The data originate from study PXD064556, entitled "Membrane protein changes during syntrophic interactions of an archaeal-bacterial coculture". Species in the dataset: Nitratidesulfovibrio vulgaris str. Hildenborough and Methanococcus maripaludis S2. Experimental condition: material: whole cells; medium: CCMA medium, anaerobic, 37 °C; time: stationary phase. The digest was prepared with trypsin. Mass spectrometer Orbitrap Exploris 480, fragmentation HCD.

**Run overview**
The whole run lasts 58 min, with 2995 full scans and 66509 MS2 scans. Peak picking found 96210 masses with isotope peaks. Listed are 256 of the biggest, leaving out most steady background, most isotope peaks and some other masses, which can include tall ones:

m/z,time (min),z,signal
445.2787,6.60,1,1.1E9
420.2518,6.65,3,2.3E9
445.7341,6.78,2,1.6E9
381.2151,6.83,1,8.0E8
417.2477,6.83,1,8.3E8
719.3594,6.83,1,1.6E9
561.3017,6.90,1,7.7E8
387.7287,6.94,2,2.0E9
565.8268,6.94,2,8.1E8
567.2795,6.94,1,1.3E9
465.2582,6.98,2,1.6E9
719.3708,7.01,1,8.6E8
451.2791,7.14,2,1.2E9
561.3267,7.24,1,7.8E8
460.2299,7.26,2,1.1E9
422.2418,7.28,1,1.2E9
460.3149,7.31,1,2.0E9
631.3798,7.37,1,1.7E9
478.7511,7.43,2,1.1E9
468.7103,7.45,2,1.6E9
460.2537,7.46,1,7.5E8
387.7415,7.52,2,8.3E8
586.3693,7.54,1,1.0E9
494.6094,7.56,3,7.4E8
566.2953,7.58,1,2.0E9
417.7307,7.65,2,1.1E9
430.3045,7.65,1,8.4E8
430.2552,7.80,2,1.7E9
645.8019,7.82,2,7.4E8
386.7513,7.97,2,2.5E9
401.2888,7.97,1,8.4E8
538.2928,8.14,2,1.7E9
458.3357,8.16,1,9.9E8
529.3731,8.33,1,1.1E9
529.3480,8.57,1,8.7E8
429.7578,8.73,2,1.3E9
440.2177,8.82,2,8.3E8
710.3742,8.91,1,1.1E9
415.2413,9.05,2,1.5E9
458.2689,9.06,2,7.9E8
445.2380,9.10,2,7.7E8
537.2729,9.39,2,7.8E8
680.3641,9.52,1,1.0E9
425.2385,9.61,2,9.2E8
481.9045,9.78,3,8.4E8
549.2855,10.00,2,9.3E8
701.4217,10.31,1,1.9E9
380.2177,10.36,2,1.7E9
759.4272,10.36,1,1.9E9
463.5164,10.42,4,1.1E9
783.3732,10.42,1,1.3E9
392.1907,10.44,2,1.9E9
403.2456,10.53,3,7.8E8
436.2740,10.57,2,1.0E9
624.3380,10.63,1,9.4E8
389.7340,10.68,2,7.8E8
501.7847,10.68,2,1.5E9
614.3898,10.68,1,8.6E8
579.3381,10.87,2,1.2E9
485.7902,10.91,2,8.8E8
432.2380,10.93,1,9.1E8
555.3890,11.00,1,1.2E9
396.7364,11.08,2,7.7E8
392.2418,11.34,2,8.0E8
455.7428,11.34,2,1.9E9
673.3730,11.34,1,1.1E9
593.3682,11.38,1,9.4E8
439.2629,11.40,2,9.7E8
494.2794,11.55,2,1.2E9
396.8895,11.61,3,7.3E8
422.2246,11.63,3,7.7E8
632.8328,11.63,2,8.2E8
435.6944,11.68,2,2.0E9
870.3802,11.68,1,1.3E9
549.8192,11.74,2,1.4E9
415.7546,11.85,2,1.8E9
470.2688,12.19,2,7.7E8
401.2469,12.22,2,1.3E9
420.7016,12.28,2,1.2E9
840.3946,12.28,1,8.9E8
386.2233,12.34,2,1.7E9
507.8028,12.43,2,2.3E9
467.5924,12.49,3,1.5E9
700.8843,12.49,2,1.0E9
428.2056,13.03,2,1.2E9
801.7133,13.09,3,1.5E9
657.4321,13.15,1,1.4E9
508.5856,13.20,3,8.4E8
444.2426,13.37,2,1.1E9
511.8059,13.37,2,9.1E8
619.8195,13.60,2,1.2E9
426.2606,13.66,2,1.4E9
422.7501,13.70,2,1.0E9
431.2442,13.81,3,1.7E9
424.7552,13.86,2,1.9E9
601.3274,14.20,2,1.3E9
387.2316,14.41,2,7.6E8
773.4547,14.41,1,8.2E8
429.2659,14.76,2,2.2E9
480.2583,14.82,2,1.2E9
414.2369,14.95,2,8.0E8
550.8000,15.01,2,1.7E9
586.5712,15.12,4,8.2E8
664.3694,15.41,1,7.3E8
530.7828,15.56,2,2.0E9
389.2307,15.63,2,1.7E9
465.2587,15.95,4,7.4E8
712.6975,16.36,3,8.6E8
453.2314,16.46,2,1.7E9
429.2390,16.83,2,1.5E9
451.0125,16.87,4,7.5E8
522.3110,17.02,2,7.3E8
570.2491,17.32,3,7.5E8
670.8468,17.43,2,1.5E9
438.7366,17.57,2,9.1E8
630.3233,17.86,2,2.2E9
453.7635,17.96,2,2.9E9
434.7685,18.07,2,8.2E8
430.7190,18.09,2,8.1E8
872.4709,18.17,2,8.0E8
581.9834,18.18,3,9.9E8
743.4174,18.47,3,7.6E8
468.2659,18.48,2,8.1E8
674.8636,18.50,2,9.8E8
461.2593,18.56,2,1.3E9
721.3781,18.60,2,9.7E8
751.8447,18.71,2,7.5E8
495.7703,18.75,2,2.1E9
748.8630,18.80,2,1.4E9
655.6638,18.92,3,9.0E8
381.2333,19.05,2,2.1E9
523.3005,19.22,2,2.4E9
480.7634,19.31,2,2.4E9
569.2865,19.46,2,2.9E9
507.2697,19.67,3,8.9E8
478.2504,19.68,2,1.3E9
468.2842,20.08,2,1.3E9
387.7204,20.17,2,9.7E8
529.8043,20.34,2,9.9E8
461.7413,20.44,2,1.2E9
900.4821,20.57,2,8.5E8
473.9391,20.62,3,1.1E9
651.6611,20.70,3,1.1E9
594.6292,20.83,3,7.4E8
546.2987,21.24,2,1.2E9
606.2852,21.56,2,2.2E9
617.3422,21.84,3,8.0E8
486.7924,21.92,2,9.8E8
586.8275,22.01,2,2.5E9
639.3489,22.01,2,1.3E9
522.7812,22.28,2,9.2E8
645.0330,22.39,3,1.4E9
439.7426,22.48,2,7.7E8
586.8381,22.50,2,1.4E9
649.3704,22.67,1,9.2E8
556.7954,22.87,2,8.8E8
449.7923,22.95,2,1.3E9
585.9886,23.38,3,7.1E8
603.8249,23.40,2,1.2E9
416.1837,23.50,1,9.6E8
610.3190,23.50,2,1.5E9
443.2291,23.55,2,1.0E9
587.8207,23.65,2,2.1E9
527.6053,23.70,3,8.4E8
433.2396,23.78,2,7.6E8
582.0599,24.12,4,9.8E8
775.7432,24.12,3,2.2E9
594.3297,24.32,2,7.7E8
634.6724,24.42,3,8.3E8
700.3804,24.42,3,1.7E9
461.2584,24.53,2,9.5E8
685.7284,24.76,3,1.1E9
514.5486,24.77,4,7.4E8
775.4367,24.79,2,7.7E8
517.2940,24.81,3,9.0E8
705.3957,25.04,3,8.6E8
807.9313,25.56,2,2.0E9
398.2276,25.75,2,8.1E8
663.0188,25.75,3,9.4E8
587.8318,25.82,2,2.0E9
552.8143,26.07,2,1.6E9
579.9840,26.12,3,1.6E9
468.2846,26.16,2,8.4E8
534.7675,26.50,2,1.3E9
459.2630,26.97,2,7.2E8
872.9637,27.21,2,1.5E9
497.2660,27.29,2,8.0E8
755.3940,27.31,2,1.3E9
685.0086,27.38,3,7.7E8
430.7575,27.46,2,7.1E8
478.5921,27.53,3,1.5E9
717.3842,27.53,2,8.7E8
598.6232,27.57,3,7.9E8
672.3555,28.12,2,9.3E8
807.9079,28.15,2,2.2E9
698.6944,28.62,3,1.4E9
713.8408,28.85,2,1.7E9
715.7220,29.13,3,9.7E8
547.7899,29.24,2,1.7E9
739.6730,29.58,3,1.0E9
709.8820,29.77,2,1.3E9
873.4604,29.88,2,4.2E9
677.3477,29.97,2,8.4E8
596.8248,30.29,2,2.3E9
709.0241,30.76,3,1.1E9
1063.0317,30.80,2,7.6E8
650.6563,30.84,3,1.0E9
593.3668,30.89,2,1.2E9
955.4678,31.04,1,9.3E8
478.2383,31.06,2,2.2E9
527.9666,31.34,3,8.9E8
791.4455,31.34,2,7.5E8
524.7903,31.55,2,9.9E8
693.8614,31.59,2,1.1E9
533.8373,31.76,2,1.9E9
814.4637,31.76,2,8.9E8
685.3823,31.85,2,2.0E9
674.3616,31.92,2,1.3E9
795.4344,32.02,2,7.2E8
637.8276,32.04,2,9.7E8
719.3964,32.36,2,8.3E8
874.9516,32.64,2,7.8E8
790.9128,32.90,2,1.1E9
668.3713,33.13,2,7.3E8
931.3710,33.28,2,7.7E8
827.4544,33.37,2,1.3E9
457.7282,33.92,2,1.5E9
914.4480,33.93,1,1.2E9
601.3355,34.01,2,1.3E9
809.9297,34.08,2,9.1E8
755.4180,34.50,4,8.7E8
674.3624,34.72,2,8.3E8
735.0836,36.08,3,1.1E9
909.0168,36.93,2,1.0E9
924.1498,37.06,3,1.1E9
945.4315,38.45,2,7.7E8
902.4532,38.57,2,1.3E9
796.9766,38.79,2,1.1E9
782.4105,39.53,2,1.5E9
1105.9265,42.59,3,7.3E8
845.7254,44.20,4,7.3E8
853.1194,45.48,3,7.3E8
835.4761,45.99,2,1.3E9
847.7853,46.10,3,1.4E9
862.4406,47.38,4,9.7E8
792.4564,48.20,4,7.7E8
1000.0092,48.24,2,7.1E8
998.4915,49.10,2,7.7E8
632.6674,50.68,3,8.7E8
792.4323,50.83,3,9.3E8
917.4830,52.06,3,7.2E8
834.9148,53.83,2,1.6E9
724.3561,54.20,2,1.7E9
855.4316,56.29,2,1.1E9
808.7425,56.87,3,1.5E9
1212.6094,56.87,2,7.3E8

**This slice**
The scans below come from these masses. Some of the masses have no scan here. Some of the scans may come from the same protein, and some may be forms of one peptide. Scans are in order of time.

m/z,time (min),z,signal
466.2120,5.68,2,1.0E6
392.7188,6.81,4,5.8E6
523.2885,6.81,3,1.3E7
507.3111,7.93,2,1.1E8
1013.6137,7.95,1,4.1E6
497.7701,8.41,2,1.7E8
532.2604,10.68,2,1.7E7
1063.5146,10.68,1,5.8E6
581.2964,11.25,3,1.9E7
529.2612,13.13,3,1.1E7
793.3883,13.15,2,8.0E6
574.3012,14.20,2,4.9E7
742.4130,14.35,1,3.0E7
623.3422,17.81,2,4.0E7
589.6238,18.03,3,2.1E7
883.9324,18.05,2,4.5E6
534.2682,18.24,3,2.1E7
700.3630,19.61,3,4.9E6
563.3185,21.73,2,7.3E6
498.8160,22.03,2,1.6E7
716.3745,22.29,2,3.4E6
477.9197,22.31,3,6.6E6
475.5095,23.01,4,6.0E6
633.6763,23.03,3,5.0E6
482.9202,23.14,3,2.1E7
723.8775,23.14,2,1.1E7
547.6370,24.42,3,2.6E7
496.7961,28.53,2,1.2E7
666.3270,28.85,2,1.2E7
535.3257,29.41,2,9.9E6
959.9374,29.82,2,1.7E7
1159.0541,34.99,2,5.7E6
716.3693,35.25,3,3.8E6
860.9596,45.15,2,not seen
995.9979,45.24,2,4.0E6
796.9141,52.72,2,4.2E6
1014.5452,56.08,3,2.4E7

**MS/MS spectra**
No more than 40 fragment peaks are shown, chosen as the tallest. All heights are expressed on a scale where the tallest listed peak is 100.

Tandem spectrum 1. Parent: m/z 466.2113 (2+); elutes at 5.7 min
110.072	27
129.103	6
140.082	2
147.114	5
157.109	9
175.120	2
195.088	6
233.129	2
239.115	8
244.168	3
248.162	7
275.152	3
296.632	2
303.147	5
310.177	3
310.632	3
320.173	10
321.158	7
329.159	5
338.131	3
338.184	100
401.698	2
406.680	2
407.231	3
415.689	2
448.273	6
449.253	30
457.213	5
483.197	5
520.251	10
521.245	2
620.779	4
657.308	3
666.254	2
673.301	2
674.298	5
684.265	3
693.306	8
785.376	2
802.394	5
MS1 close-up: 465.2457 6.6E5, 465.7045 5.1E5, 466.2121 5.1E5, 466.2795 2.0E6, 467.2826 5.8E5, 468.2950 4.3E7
Peak assignments:
147.114 y1
248.162 y2
296.632 y5(2+)
693.306 y6
415.689 y7(2+)
239.115 b2
684.265 b6
129.103 y1-18
406.680 y7-18(2+)
666.254 b6-18
457.213 precursor-18(2+)
110.072 immonium H
Best candidate: THTNDDTK (99%)

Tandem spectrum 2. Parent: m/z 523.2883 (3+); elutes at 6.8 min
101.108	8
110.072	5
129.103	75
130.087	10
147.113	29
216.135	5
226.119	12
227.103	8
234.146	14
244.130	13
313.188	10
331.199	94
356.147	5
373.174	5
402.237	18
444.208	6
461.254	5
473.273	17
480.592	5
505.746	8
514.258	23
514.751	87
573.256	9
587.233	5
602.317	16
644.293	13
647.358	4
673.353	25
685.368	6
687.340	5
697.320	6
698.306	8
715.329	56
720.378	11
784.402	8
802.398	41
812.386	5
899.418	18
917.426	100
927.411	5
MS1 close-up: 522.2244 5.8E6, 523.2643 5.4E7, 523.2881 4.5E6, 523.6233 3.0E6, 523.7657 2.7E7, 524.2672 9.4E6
Peak assignments:
147.113 y1
685.368 y6
461.254 y8(2+)
720.378 y13(2+)
480.592 y13(3+)
647.358 b6
129.103 y1-18
130.087 y1-17
101.108 a1
110.072 immonium H
Best candidate: KPQVGHHVSHSNIK (90%)

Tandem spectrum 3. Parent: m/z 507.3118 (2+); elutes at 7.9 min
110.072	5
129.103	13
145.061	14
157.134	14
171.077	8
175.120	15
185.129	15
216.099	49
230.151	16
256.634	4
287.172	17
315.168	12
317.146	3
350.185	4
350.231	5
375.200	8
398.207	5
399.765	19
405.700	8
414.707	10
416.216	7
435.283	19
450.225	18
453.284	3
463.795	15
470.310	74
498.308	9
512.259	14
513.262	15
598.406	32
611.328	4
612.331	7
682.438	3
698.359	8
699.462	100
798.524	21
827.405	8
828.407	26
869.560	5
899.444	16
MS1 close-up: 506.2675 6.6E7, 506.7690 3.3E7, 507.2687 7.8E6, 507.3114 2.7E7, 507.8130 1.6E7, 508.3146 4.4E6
Peak assignments:
175.120 y1
470.310 y4
598.406 y5
350.231 y6(2+)
798.524 y7
399.765 y7(2+)
869.560 y8
435.283 y8(2+)
463.795 y9(2+)
145.061 b2
216.099 b3
315.168 b4
416.216 b5
453.284 y4-17
398.207 b5-18
287.172 a4
498.308 precursor-18(2+)
230.151 internal-TK
Best candidate: SGAVTKPVVR (99%)
Looks chimeric with: LAESVHAER/2 at m/z 506.27, with b2 185.129, y3 375.200, y4 512.259, y5 611.328, y6 698.359, y7 827.405

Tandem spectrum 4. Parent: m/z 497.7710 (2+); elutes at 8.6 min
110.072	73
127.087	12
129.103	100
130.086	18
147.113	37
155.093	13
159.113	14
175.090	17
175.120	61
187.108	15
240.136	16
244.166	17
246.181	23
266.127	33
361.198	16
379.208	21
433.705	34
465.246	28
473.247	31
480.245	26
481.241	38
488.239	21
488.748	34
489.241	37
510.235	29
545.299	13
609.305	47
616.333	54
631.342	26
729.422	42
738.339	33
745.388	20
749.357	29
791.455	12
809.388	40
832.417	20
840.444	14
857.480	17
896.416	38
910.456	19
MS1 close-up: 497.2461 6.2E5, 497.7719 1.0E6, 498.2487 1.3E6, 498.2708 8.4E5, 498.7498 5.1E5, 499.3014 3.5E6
Peak assignments:
147.113 y1
246.181 y2
616.333 y6
729.422 y7
857.480 y8
266.127 b2
379.208 b3
749.357 b7
129.103 y1-18
130.086 y1-17
840.444 y8-17
361.198 b3-18
110.072 immonium H
Best candidate: HQLPSGEVK (99%)
Looks chimeric with: VSAEVSM[Oxidation]TR/2 at m/z 498.25, with y1 175.120, b2 187.108, y4 510.235, y5 609.305, y7 809.388, y8 896.416

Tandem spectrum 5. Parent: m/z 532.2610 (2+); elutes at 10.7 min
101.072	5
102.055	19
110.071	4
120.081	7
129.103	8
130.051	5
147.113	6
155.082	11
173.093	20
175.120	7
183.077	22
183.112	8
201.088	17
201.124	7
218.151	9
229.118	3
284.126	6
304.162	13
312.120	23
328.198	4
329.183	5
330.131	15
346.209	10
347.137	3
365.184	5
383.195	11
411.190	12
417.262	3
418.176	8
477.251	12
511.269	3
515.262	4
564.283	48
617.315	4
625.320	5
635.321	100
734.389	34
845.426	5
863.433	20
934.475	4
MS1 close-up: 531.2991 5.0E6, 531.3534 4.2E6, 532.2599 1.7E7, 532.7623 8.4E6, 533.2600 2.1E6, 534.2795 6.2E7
Peak assignments:
147.113 y1
218.151 y2
346.209 y3
477.251 y4
564.283 y5
635.321 y6
734.389 y7
863.433 y8
934.475 y9
201.088 b2
330.131 b3
129.103 y1-18
201.124 y2-17
328.198 y3-18
329.183 y3-17
617.315 y6-18
845.426 y8-18
183.077 b2-18
312.120 b3-18
411.190 b4-18
102.055 a1
173.093 a2
229.118 internal-EV
347.137 internal-SMQ
418.176 internal-ASMQ
101.072 immonium Q
Best candidate: EAEVASMQAK (99%)

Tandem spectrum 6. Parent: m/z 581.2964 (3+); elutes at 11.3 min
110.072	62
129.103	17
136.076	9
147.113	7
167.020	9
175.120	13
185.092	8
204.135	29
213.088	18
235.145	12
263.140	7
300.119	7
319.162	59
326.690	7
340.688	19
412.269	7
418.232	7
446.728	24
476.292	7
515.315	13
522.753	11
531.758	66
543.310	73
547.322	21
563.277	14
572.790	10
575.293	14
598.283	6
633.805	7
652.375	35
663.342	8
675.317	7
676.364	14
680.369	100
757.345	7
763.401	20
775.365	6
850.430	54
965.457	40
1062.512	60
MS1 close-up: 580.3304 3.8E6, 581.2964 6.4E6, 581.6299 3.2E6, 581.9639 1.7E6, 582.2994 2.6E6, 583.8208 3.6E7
Peak assignments:
175.120 y1
547.322 y5
676.364 y6
763.401 y7
850.430 y8
965.457 y9
1062.512 y10
531.758 y10(2+)
412.269 b4
543.310 b5
680.369 b6
340.688 b6(2+)
446.728 b8(2+)
598.283 b11(2+)
633.805 b12(2+)
522.753 y10-18(2+)
663.342 b6-17
675.317 b13-18(2+)
515.315 a5
652.375 a6
575.293 precursor-18(3+)
185.092 internal-PD-28
213.088 internal-PD
300.119 internal-PDS
110.072 immonium H
Best candidate: RLAAMHPDSSEATVTR (99%)

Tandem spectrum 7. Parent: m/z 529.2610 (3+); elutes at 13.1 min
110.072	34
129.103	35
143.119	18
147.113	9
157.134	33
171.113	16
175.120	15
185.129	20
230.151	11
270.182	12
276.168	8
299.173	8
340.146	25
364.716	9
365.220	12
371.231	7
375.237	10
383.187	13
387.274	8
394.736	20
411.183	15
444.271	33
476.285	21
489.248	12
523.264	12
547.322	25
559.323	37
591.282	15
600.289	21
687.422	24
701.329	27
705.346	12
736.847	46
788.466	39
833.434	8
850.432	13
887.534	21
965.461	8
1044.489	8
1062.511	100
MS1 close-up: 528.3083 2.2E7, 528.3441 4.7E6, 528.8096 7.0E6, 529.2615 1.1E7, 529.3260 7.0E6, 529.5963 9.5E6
Relative to scan 6, the neutral mass is about 156.11 Da lighter. The peaks in common include scan 6's y1, y5, y8, y9 and y10.
Peak assignments:
175.120 y1
276.168 y2
375.237 y3
476.285 y4
547.322 y5
850.432 y8
965.461 y9
1062.511 y10
600.289 y11(2+)
701.329 y13(2+)
736.847 y14(2+)
185.129 b2
591.282 y11-18(2+)
157.134 a2
523.264 precursor-18(3+)
340.146 internal-AMH
411.183 internal-AAMH
110.072 immonium H
Best candidate: LAAMHPDSSEATVTR (99%)

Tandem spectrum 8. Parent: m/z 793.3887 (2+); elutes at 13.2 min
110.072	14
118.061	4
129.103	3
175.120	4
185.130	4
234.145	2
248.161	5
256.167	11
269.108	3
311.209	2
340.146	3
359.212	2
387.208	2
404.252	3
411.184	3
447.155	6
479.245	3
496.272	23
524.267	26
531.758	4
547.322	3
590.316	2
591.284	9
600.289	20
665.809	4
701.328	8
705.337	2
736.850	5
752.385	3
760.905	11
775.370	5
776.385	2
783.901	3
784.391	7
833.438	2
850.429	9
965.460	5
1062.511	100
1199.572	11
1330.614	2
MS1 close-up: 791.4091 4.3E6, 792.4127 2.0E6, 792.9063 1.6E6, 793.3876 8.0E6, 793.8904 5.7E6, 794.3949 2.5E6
Same neutral mass as scan 7, at another charge and at about the same time. The peaks in common include scan 7's y1, y5, y8, y9, y10, y11(2+), y13(2+) and y14(2+).
Peak assignments:
175.120 y1
547.322 y5
850.429 y8
965.460 y9
1062.511 y10
531.758 y10(2+)
1199.572 y11
600.289 y11(2+)
1330.614 y12
665.809 y12(2+)
701.328 y13(2+)
736.850 y14(2+)
185.130 b2
256.167 b3
387.208 b4
524.267 b5
591.284 y11-18(2+)
359.212 a4
496.272 a5
784.391 precursor-18(2+)
269.108 internal-MH
340.146 internal-AMH
411.184 internal-AAMH
110.072 immonium H
Best candidate: LAAMHPDSSEATVTR (99%)

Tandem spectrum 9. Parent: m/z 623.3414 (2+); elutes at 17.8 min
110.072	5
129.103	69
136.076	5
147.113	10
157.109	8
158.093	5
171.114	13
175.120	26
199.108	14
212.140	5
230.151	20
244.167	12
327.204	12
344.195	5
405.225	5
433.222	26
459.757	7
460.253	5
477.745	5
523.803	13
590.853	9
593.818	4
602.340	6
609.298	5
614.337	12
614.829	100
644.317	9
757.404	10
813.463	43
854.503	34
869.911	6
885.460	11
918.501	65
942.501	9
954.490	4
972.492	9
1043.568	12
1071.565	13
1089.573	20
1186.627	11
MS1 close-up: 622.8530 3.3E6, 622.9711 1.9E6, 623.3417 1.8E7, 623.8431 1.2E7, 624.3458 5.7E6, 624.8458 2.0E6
Peak assignments:
175.120 y1
813.463 y7
942.501 y8
1089.573 y9
433.222 b3
644.317 b5
757.404 b6
885.460 b7
972.492 b8
1071.565 b9
157.109 y1-18
158.093 y1-17
344.195 y3-17
954.490 b8-18
477.745 b8-18(2+)
405.225 a3
1043.568 a9
614.337 precursor-18(2+)
614.829 precursor-17(2+)
Best candidate: RFEPNLQSVR (99%)

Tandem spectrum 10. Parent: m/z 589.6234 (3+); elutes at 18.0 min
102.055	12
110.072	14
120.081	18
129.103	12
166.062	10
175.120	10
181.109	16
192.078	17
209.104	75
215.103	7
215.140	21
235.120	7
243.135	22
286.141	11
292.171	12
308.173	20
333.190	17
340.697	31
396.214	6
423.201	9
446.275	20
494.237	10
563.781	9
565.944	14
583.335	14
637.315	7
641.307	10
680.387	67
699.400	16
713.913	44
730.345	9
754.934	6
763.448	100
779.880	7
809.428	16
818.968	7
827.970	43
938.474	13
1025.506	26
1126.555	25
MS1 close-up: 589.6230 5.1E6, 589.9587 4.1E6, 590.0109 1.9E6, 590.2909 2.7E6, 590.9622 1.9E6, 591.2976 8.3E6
Peak assignments:
175.120 y1
333.190 y3
446.275 y4
583.335 y5
292.171 y5(2+)
680.387 y6
340.697 y6(2+)
809.428 y7
938.474 y8
1025.506 y9
1126.555 y10
563.781 y10(2+)
637.315 y11(2+)
730.345 y13(2+)
779.880 y14(2+)
565.944 y15(3+)
209.104 b2
308.173 b3
423.201 b4
494.237 b5
641.307 b6
396.214 y7-18(2+)
181.109 a2
215.103 internal-VD
235.120 internal-PH
286.141 internal-VDA
102.055 immonium E
110.072 immonium H
120.081 immonium F
Best candidate: AHVDAFTSEEPHISAR (99%)

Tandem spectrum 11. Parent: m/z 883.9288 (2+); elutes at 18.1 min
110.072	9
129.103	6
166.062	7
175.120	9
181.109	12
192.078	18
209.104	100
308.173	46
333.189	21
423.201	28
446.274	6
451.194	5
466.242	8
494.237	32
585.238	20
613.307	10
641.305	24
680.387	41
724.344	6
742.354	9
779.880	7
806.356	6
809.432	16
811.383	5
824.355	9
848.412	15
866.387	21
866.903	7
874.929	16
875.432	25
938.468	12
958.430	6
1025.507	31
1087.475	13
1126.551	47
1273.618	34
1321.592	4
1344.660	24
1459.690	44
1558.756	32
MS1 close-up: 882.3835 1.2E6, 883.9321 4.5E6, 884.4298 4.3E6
The same neutral mass as scan 10, at another charge and at about the same time. Shared peaks include scan 10's y3, y4, y6, y7, y8, y9, y10 and y14(2+).
Peak assignments:
175.120 y1
333.189 y3
446.274 y4
680.387 y6
809.432 y7
938.468 y8
1025.507 y9
1126.551 y10
1273.618 y11
1344.660 y12
1459.690 y13
1558.756 y14
779.880 y14(2+)
848.412 y15(2+)
209.104 b2
308.173 b3
423.201 b4
494.237 b5
641.305 b6
742.354 b7
958.430 b9
1087.475 b10
1321.592 b12
724.344 b7-18
811.383 b8-18
181.109 a2
466.242 a5
874.929 precursor-18(2+)
110.072 immonium H
875.432 precursor-18(2+) M+1
Best candidate: AHVDAFTSEEPHISAR (99%)

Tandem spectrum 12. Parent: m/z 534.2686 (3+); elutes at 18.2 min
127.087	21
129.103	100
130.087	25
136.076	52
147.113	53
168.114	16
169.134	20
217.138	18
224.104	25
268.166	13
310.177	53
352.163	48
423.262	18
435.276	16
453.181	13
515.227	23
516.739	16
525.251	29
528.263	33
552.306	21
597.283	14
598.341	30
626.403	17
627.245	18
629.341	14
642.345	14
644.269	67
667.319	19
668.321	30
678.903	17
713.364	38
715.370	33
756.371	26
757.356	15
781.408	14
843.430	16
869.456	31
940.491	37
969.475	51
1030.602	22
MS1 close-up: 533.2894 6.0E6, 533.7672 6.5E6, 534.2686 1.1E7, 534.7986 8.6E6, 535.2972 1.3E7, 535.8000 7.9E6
Peak assignments:
435.276 y3
598.341 y4
713.364 y5
642.345 y10(2+)
528.263 precursor-18(3+)
136.076 immonium Y
Best candidate: EGMDKAQKDYFLR (90%)

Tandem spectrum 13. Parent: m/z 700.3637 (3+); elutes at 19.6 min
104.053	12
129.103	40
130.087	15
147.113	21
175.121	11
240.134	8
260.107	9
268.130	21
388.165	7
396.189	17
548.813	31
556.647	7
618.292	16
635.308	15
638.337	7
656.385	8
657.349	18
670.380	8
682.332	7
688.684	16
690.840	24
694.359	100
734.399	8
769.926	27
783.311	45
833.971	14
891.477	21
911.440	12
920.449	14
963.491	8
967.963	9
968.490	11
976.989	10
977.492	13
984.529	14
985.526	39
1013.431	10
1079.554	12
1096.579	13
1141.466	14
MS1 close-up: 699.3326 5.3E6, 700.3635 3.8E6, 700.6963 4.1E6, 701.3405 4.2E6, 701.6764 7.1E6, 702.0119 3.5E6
Peak assignments:
147.113 y1
548.813 y8(2+)
670.380 y10(2+)
734.399 y11(2+)
769.926 y12(2+)
833.971 y13(2+)
891.477 y14(2+)
638.337 y15(3+)
985.526 y16(2+)
657.349 y16(3+)
920.449 b15(2+)
976.989 b16(2+)
129.103 y1-18
130.087 y1-17
656.385 y5-17
911.440 b15-18(2+)
967.963 b16-18(2+)
968.490 b16-17(2+)
694.359 precursor-18(3+)
104.053 immonium M
977.492 b16(2+) M+1
Best candidate: EGMDKAQKDYFLREQLK (99%)

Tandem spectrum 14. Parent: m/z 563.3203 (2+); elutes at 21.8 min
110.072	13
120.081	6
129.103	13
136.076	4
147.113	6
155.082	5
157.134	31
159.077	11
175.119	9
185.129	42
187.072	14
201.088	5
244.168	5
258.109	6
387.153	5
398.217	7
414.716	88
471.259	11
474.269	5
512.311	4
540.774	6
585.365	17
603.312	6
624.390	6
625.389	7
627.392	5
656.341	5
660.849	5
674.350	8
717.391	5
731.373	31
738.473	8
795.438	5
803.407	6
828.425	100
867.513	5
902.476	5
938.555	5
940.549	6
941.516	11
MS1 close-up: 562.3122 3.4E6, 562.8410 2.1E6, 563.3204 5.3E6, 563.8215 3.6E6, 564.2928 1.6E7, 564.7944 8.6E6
Peak assignments:
175.119 y1
474.269 y4
603.312 y5
674.350 y6
731.373 y7
828.425 y8
414.716 y8(2+)
941.516 y9
471.259 y9(2+)
185.129 b2
656.341 y6-18
157.134 a2
155.082 internal-PG
201.088 internal-AE
Best candidate: AILPGAEEAVR (99%)
Looks chimeric with: DAAEILLHNK/2 at m/z 562.31, with y1 147.113, b2 187.072, b3 258.109, b4 387.153, y3 398.217, y5 624.390

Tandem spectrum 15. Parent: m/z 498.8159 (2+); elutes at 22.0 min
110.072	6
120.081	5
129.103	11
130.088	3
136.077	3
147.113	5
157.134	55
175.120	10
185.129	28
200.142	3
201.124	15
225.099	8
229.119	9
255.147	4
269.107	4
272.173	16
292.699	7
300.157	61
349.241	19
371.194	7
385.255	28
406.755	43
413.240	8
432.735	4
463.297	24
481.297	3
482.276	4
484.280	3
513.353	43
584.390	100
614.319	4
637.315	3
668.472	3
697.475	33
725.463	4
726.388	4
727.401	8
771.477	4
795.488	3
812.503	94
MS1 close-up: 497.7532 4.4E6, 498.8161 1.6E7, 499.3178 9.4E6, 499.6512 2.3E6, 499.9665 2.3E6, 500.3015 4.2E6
Peak assignments:
175.120 y1
272.173 y2
385.255 y3
513.353 y4
584.390 y5
292.699 y5(2+)
697.475 y6
349.241 y6(2+)
812.503 y7
406.755 y7(2+)
463.297 y8(2+)
185.129 b2
300.157 b3
413.240 b4
484.280 b5
725.463 b7
255.147 y2-17
157.134 a2
200.142 internal-AK
201.124 internal-LD-28
229.119 internal-LD
Best candidate: ALDIAKLPR (99%)

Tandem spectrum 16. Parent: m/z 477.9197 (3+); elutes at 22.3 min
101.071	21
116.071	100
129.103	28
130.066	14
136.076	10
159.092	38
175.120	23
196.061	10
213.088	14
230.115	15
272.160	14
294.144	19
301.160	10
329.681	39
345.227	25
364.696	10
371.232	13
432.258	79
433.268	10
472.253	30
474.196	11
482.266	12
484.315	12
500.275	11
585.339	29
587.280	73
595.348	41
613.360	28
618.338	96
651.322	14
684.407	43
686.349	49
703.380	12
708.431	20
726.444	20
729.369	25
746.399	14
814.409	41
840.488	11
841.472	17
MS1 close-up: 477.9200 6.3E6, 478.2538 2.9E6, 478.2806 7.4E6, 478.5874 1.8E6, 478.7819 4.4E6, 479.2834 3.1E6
Peak assignments:
175.120 y1
345.227 y3
432.258 y4
618.338 y5
746.399 y6
472.253 b4
587.280 b5
294.144 b5(2+)
686.349 b6
814.409 b7
301.160 y5-17(2+)
729.369 y6-17
364.696 y6-18(2+)
651.322 y11-17(2+)
474.196 internal-SRDD
101.071 immonium Q
159.092 immonium W
Best candidate: LSRDDVQWSGIR (99%)
Looks chimeric with: ELKEIINP/2 at m/z 478.28, with y1 116.071, y2 230.115, b3 371.232, b4 500.275, b5 613.360, b6 726.444, b7 840.488

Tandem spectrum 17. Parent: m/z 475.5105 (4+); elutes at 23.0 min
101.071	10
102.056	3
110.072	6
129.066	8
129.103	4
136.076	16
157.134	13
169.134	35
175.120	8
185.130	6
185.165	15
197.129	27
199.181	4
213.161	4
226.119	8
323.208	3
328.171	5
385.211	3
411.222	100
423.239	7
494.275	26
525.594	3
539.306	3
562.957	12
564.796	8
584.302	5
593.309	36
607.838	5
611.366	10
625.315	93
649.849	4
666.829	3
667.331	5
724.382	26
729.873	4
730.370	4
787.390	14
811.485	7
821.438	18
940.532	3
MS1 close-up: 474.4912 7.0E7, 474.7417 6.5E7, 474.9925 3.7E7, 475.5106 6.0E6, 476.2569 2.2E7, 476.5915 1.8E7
Peak assignments:
175.120 y1
323.208 y5(2+)
539.306 y9(2+)
607.838 y10(2+)
729.873 y12(2+)
787.390 y13(2+)
562.957 y14(3+)
213.161 b2
667.331 b6-18
185.165 a2
102.056 immonium E
110.072 immonium H
730.370 y12(2+) M+1
Best candidate: VILDEDHFGLDKVKDR (90%)

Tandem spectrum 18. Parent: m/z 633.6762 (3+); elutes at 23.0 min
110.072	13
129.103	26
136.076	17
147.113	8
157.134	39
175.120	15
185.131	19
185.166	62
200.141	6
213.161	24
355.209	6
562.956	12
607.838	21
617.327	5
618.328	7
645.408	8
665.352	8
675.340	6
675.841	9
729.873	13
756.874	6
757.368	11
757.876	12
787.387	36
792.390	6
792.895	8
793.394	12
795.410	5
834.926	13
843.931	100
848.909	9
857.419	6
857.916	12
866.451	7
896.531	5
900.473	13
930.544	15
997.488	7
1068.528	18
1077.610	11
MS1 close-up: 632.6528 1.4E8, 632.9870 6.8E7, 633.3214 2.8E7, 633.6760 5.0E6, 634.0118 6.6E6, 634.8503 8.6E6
The same neutral mass as scan 17, in a different charge state and at about the same time. The peaks in common include scan 17's b2, y1, y10(2+), y12(2+), y13(2+) and y14(3+).
Peak assignments:
175.120 y1
645.408 y5
930.544 y8
1077.610 y9
607.838 y10(2+)
665.352 y11(2+)
729.873 y12(2+)
787.387 y13(2+)
843.931 y14(2+)
562.956 y14(3+)
900.473 y15(2+)
213.161 b2
834.926 y14-18(2+)
185.166 a2
110.072 immonium H
Best candidate: VILDEDHFGLDKVKDR (99%)
Looks chimeric with: AKAMAAFVMAEK/2 at m/z 634.33, with y1 147.113, b2 200.141, y7 795.410, y8 866.451, y9 997.488, y10 1068.528

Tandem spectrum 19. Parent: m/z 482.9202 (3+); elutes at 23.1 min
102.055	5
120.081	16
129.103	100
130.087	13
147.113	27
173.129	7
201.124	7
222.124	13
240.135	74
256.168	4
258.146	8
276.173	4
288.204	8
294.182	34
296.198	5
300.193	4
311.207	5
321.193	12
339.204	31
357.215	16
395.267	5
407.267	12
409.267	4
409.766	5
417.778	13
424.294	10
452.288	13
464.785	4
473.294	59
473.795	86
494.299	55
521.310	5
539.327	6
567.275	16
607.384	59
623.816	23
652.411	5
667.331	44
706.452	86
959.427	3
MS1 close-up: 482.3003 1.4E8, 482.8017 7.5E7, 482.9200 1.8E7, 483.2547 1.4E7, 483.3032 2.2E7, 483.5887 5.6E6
Peak assignments:
288.204 y2
567.275 y10(2+)
623.816 y11(2+)
667.331 y12(2+)
201.124 b2
296.198 b3-18
173.129 a2
102.055 immonium E
Best candidate: ISLGGMRDEAEIR (90%)
Looks chimeric with: EKVISLFK/2 at m/z 482.30, with y1 147.113, b2 258.146, y2 294.182, b3 357.215, y3 407.267, y4 494.299, y5 607.384, y6 706.452

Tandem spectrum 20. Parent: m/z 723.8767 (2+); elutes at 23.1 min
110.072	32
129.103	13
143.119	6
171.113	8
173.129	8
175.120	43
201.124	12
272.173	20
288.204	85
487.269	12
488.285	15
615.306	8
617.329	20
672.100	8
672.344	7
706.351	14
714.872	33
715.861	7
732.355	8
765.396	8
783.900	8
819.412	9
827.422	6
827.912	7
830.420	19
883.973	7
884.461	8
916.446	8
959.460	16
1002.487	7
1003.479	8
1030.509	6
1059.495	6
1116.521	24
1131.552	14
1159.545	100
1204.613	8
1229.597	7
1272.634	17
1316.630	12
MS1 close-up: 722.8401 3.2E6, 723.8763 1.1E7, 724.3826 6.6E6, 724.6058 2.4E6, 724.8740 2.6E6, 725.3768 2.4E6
Peak assignments:
175.120 y1
288.204 y2
488.285 y4
617.329 y5
732.355 y6
201.124 b2
830.420 b8
959.460 b9
1030.509 b10
1159.545 b11
1272.634 b12
1059.495 y9-17
1116.521 y10-17
1229.597 y11-17
615.306 y11-17(2+)
1316.630 y12-17
173.129 a2
1131.552 a11
714.872 precursor-18(2+)
143.119 internal-LG-28
171.113 internal-LG
Best candidate: ISLGGMRDEAEIR (99%)

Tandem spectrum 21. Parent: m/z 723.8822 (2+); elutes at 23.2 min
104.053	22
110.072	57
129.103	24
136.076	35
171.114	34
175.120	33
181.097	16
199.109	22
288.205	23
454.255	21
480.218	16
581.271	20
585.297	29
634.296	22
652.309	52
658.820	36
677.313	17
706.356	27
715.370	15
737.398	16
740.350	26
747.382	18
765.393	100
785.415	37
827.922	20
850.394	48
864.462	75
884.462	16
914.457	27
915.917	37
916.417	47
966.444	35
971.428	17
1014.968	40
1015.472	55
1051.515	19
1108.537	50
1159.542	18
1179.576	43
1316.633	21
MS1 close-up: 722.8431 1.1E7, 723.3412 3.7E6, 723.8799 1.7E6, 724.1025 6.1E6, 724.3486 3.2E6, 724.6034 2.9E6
Same precursor as scan 20 and at about the same time. The peaks in common include scan 20's b11, y1 and y2.
Peak assignments:
175.120 y1
288.205 y2
1159.542 b11
1316.633 y12-17
658.820 y12-17(2+)
715.370 precursor-17(2+)
104.053 immonium M
Best candidate: ISLGGMRDEAEIR (60%); alternatively other (40%)
Looks chimeric with: ADGVHTALVPTMGYYHAGHESLMAHAR/4 at m/z 723.85, with y4 454.255, b5 480.218, b6 581.271, y5 585.297, b7 652.309, b8 765.393, b9 864.462, y8 914.457, y9 1051.515, y10 1108.537, y11 1179.576

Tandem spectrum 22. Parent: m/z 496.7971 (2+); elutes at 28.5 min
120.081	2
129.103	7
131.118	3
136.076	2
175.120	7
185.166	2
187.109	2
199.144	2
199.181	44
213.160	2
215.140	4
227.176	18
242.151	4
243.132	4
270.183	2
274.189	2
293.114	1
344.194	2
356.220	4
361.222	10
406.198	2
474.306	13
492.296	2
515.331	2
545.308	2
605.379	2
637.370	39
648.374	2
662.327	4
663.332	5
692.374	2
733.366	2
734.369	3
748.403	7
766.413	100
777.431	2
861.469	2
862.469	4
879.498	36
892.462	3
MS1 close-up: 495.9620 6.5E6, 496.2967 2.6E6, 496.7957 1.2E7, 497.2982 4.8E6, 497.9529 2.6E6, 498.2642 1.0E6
Peak assignments:
175.120 y1
274.189 y2
361.222 y3
474.306 y4
637.370 y5
766.413 y6
879.498 y7
227.176 b2
356.220 b3
344.194 y3-17
748.403 y6-18
862.469 y7-17
199.181 a2
187.109 internal-SV
293.114 internal-EY
406.198 internal-LEY
136.076 immonium Y
Best candidate: ILEYLSVR (99%)

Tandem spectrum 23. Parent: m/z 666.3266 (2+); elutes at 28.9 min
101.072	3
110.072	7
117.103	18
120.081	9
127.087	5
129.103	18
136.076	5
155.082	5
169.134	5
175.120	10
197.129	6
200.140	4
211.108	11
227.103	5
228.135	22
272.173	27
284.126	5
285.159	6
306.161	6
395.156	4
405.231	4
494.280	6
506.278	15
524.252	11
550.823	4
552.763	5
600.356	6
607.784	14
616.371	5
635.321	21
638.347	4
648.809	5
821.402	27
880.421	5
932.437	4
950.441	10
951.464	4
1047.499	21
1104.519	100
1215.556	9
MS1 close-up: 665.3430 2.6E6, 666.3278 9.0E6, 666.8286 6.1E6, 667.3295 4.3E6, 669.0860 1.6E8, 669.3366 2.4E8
Peak assignments:
175.120 y1
306.161 y2
405.231 y3
506.278 y4
635.321 y5
821.402 y6
950.441 y7
1047.499 y8
524.252 y8(2+)
1104.519 y9
552.763 y9(2+)
228.135 b2
285.159 b3
932.437 y7-18
1215.556 y10-17
607.784 y10-18(2+)
211.108 b2-17
200.140 a2
127.087 internal-GP-28
155.082 internal-GP
227.103 internal-PE
284.126 internal-GPE
101.072 immonium Q
Best candidate: VQGPEWETVMR (99%)

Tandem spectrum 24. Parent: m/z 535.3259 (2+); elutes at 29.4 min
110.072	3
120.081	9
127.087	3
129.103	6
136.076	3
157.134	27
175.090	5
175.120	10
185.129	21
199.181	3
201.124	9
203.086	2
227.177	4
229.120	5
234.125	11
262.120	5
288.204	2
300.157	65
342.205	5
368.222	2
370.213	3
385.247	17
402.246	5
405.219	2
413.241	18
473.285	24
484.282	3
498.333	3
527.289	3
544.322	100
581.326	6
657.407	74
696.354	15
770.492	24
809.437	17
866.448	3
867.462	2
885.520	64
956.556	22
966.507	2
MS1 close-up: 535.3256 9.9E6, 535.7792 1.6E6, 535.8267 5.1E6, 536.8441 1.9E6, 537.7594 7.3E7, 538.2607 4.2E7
Peak assignments:
175.120 y1
288.204 y2
402.246 y3
473.285 y4
544.322 y5
657.407 y6
770.492 y7
885.520 y8
956.556 y9
185.129 b2
300.157 b3
413.241 b4
157.134 a2
385.247 a4
199.181 internal-LI-28
201.124 internal-DL-28
227.177 internal-LI
229.120 internal-DL
342.205 internal-DLI
370.213 internal-IAAN
Best candidate: LADLIAANLR (99%)

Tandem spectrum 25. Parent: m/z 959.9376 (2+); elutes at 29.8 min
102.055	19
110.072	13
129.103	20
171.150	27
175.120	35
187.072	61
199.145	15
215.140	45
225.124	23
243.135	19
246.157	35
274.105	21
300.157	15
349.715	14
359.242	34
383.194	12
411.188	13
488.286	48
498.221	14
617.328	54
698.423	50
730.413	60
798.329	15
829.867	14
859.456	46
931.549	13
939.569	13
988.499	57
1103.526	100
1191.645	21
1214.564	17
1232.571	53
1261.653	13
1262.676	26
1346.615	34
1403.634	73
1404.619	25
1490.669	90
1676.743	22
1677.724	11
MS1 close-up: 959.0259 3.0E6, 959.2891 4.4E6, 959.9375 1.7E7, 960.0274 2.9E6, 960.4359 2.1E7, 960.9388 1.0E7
Peak assignments:
175.120 y1
246.157 y2
359.242 y3
488.286 y4
617.328 y5
730.413 y6
859.456 y7
988.499 y8
1103.526 y9
1232.571 y10
1346.615 y11
1403.634 y12
1490.669 y13
1676.743 y15
243.135 b2
300.157 b3
1214.564 y10-18
829.867 y15-18(2+)
225.124 b2-18
411.188 b4-18
498.221 b5-18
798.329 b8-18
102.055 a1
215.140 a2
187.072 internal-GE
274.105 internal-GES
Best candidate: ELGESGNEDEELEELAR (99%)

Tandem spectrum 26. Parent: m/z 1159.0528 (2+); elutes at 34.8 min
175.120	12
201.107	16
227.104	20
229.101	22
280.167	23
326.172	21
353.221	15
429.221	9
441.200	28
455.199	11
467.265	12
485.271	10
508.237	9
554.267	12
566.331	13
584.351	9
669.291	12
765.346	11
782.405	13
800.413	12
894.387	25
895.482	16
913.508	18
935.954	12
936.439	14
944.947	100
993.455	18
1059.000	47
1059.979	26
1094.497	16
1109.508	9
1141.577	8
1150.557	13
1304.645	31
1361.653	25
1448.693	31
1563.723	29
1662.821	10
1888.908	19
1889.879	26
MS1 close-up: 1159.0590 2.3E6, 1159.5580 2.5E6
Peak assignments:
175.120 y1
508.237 y4
765.346 y6
894.387 y7
993.455 y8
1094.497 y9
1304.645 y11
1361.653 y12
1448.693 y13
1563.723 y14
1888.908 y17
944.947 y17(2+)
1059.000 y19(2+)
1109.508 y20(2+)
429.221 b4
935.954 y17-18(2+)
936.439 y17-17(2+)
280.167 b3-18
1662.821 b16-18
1150.557 precursor-17(2+)
201.107 internal-PM-28
227.104 internal-PE
229.101 internal-PM
326.172 internal-PEV
441.200 internal-PEVD
455.199 internal-PMPE
554.267 internal-PMPEV
669.291 internal-PMPEVD
Best candidate: VTPMPEVDSGPLTVEQEAMMR (99%)

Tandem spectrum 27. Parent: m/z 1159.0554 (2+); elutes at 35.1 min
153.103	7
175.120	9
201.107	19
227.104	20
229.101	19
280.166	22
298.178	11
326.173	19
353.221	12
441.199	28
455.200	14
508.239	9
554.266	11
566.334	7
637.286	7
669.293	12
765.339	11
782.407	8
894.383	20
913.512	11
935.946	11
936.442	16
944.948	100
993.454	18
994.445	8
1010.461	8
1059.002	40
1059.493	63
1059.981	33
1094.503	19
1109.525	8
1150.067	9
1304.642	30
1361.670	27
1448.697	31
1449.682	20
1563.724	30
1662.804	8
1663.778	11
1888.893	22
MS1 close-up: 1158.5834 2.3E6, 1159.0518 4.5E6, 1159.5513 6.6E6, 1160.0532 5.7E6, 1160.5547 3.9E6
Same precursor as scan 26 and at about the same time. Recurring here: that scan's y11, y12, y13, y14, y17, y17(2+), y19(2+) and y20(2+).
Peak assignments:
175.120 y1
508.239 y4
637.286 y5
765.339 y6
894.383 y7
993.454 y8
1094.503 y9
1304.642 y11
1361.670 y12
1448.697 y13
1563.724 y14
1662.804 y15
1888.893 y17
944.948 y17(2+)
1010.461 y18(2+)
1059.002 y19(2+)
1109.525 y20(2+)
298.178 b3
935.946 y17-18(2+)
936.442 y17-17(2+)
280.166 b3-18
1663.778 b16-17
1150.067 precursor-18(2+)
201.107 internal-PM-28
227.104 internal-PE
229.101 internal-PM
326.173 internal-PEV
441.199 internal-PEVD
455.200 internal-PMPE
554.266 internal-PMPEV
669.293 internal-PMPEVD
Best candidate: VTPMPEVDSGPLTVEQEAMMR (99%)

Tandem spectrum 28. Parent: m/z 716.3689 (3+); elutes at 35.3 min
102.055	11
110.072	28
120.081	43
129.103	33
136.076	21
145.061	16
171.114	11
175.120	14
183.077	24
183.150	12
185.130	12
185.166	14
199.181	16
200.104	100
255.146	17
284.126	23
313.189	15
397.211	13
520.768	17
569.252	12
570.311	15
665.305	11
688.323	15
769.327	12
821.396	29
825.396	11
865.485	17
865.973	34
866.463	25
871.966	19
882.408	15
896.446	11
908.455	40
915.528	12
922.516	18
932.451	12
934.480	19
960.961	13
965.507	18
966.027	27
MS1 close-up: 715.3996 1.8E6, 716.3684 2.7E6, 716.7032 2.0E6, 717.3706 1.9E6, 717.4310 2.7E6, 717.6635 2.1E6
Peak assignments:
175.120 y1
825.396 y15(2+)
896.446 y17(2+)
960.961 y18(2+)
199.181 a2
102.055 immonium E
110.072 immonium H
120.081 immonium F
136.076 immonium Y
Best candidate: LLEAAAEVFAEHGYEAATVR (60%); alternatively TIEGLVNTTMLRNEERDR (10%); alternatively other (30%)
More than one peptide fits the precursor and some of the fragments.

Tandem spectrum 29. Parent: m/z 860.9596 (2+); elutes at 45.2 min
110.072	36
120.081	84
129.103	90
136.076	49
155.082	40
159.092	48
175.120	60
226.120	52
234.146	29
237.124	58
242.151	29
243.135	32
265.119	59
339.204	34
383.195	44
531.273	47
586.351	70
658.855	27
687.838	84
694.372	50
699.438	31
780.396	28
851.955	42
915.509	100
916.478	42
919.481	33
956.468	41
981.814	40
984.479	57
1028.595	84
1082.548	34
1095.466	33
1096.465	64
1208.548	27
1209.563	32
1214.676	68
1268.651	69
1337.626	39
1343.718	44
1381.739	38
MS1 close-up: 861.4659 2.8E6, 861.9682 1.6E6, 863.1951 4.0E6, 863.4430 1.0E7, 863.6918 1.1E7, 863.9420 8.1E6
Peak assignments:
586.351 y4
699.438 y5
915.509 y7
1028.595 y8
1214.676 y9
1343.718 y10
265.119 b2
129.103 y1-18
237.124 a2
851.955 precursor-18(2+)
136.076 immonium Y
159.092 immonium W
Best candidate: TYLEWLSELPWRK (99%)

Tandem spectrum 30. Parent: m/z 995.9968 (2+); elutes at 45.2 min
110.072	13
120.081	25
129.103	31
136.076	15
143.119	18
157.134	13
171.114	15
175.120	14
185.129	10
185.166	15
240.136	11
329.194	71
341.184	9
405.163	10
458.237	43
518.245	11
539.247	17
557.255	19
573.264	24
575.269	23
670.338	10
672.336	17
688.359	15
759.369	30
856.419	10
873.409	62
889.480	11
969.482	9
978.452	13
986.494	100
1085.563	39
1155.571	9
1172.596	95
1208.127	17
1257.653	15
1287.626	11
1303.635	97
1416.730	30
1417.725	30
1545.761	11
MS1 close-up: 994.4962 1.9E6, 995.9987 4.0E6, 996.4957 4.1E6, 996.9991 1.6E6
Peak assignments:
175.120 y1
329.194 y3
458.237 y4
573.264 y5
672.336 y6
759.369 y7
873.409 y8
986.494 y9
1085.563 y10
1172.596 y11
1303.635 y12
1416.730 y13
1545.761 y14
171.114 b2
575.269 b6
688.359 b7
1155.571 y11-17
240.136 b3-18
341.184 b4-18
557.255 b6-18
670.338 b7-18
143.119 a2
405.163 internal-STSE
1417.725 y13 M+1
Best candidate: GISTSEIMSVLNSVDEPGR (99%)

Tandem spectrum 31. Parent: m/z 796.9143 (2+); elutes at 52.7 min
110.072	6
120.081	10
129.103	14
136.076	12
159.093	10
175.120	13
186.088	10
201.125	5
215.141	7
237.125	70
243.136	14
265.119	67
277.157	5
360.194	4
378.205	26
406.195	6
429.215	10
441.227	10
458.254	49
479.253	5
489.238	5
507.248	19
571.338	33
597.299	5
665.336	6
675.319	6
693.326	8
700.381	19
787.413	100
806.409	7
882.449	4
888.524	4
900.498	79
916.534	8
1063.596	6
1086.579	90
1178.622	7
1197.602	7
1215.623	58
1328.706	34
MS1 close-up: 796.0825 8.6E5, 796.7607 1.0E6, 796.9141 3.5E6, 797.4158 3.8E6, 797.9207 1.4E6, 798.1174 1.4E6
Relative to scan 29, this peptide measures about 128.09 Da lighter. Shared peaks include scan 29's b2. Shifted by that mass: scan 29's y4 to 458.254 (y3 here), y5 to 571.338 (y4 here), y7 to 787.413 (y6 here), y8 to 900.498 (y7 here), y9 to 1086.579 (y8 here).
Peak assignments:
175.120 y1
458.254 y3
571.338 y4
700.381 y5
787.413 y6
900.498 y7
1086.579 y8
1215.623 y9
1328.706 y10
265.119 b2
378.205 b3
507.248 b4
693.326 b5
806.409 b6
441.227 y3-17
1197.602 y9-18
360.194 b3-18
489.238 b4-18
675.319 b5-18
237.125 a2
479.253 a4
665.336 a5
201.125 internal-LS
215.141 internal-LE-28
243.136 internal-LE
277.157 internal-YL
429.215 internal-LEW
136.076 immonium Y
159.093 immonium W
Best candidate: TYLEWLSELPWR (99%)

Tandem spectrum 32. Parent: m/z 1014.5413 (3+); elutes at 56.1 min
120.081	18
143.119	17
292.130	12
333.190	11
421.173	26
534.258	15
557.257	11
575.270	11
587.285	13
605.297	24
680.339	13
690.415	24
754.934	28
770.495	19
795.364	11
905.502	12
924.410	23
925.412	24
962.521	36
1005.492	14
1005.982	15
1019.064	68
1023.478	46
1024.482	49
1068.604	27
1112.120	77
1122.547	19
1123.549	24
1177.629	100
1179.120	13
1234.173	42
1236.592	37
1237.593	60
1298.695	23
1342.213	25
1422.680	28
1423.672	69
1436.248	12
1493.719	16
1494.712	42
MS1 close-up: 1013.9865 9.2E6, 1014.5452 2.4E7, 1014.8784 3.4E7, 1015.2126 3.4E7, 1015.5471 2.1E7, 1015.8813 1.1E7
Peak assignments:
770.495 y7
690.415 y13(2+)
754.934 y14(2+)
905.502 y17(2+)
962.521 y18(2+)
1019.064 y19(2+)
1068.604 y20(2+)
1112.120 y21(2+)
1177.629 y22(2+)
1234.173 y23(2+)
1298.695 y24(2+)
1342.213 y25(2+)
1436.248 y27(2+)
575.270 b6
1005.492 b10
557.257 b6-18
143.119 a2
Best candidate: GISTSEIMSVLNSVDEPGRLADLIAANLR (90%)

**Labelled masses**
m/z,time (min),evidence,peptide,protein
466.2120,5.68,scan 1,THTNDDTK,lon
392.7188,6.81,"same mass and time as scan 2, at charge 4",KPQVGHHVSHSNIK,rpmB
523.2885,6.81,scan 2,KPQVGHHVSHSNIK,rpmB
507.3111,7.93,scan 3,SGAVTKPVVR,rpmB
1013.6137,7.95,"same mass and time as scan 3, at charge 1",SGAVTKPVVR,rpmB
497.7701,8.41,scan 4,HQLPSGEVK,rpmB
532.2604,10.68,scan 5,EAEVASMQAK,lon
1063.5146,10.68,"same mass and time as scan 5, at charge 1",EAEVASMQAK,lon
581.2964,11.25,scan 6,RLAAMHPDSSEATVTR,lon
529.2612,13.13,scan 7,LAAMHPDSSEATVTR,lon
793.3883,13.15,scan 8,LAAMHPDSSEATVTR,lon
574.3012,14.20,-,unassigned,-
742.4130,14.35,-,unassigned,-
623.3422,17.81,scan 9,RFEPNLQSVR,rpmB
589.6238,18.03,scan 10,AHVDAFTSEEPHISAR,lon
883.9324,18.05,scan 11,AHVDAFTSEEPHISAR,lon
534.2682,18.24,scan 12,EGMDKAQKDYFLR,lon
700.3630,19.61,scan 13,EGMDKAQKDYFLREQLK,lon
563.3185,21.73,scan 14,AILPGAEEAVR,Uncharacterized protein (Q726V8)
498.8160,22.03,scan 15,ALDIAKLPR,lon
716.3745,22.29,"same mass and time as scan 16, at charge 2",LSRDDVQWSGIR,Uncharacterized protein (Q726V8)
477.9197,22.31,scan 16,LSRDDVQWSGIR,Uncharacterized protein (Q726V8)
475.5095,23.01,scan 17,VILDEDHFGLDKVKDR,lon
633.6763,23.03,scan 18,VILDEDHFGLDKVKDR,lon
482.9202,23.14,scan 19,ISLGGMRDEAEIR,lon
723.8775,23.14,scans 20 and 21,ISLGGMRDEAEIR,lon
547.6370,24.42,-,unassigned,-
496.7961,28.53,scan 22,ILEYLSVR,lon
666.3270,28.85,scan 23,VQGPEWETVMR,Uncharacterized protein (Q726V8)
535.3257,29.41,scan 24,LADLIAANLR,lon
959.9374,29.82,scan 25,ELGESGNEDEELEELAR,lon
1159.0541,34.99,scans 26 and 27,VTPMPEVDSGPLTVEQEAMMR,lon
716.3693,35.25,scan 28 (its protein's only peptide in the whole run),LLEAAAEVFAEHGYEAATVR (uncertain),"Transcriptional regulator, TetR family (Q72G06), if the peptide is right (rests on one peptide)"
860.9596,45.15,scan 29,TYLEWLSELPWRK,lon
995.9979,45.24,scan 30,GISTSEIMSVLNSVDEPGR,lon
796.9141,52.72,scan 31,TYLEWLSELPWR,lon
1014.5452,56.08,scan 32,GISTSEIMSVLNSVDEPGRLADLIAANLR,lon

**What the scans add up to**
- Scans 1, 5, 6, 7, 8, 10, 11, 12, 13, 15, 17, 18, 19, 20, 22, 24, 25, 26, 27, 29, 30, 31 and 32: 18 peptides of Lon protease (lon, A0A0H3A8D8, Nitratidesulfovibrio vulgaris). These scans cover residues 2-9, 178-214, 228-256, 285-294, 301-317, 322-347, 359-387, 400-423 and 462-474 of its 856 residues. Scan 21 may belong here too.
- Scans 2, 3, 4 and 9: 4 peptides of Large ribosomal subunit protein bL28 (rpmB, Q72CS2, Nitratidesulfovibrio vulgaris). These scans cover residues 11-24, 28-46 and 57-66 of its 69 residues.
- Scans 14, 16 and 23: 3 peptides of Uncharacterized protein (DVU_2998, Q726V8, Nitratidesulfovibrio vulgaris). These scans cover residues 4-15, 33-43 and 167-177 of its 444 residues.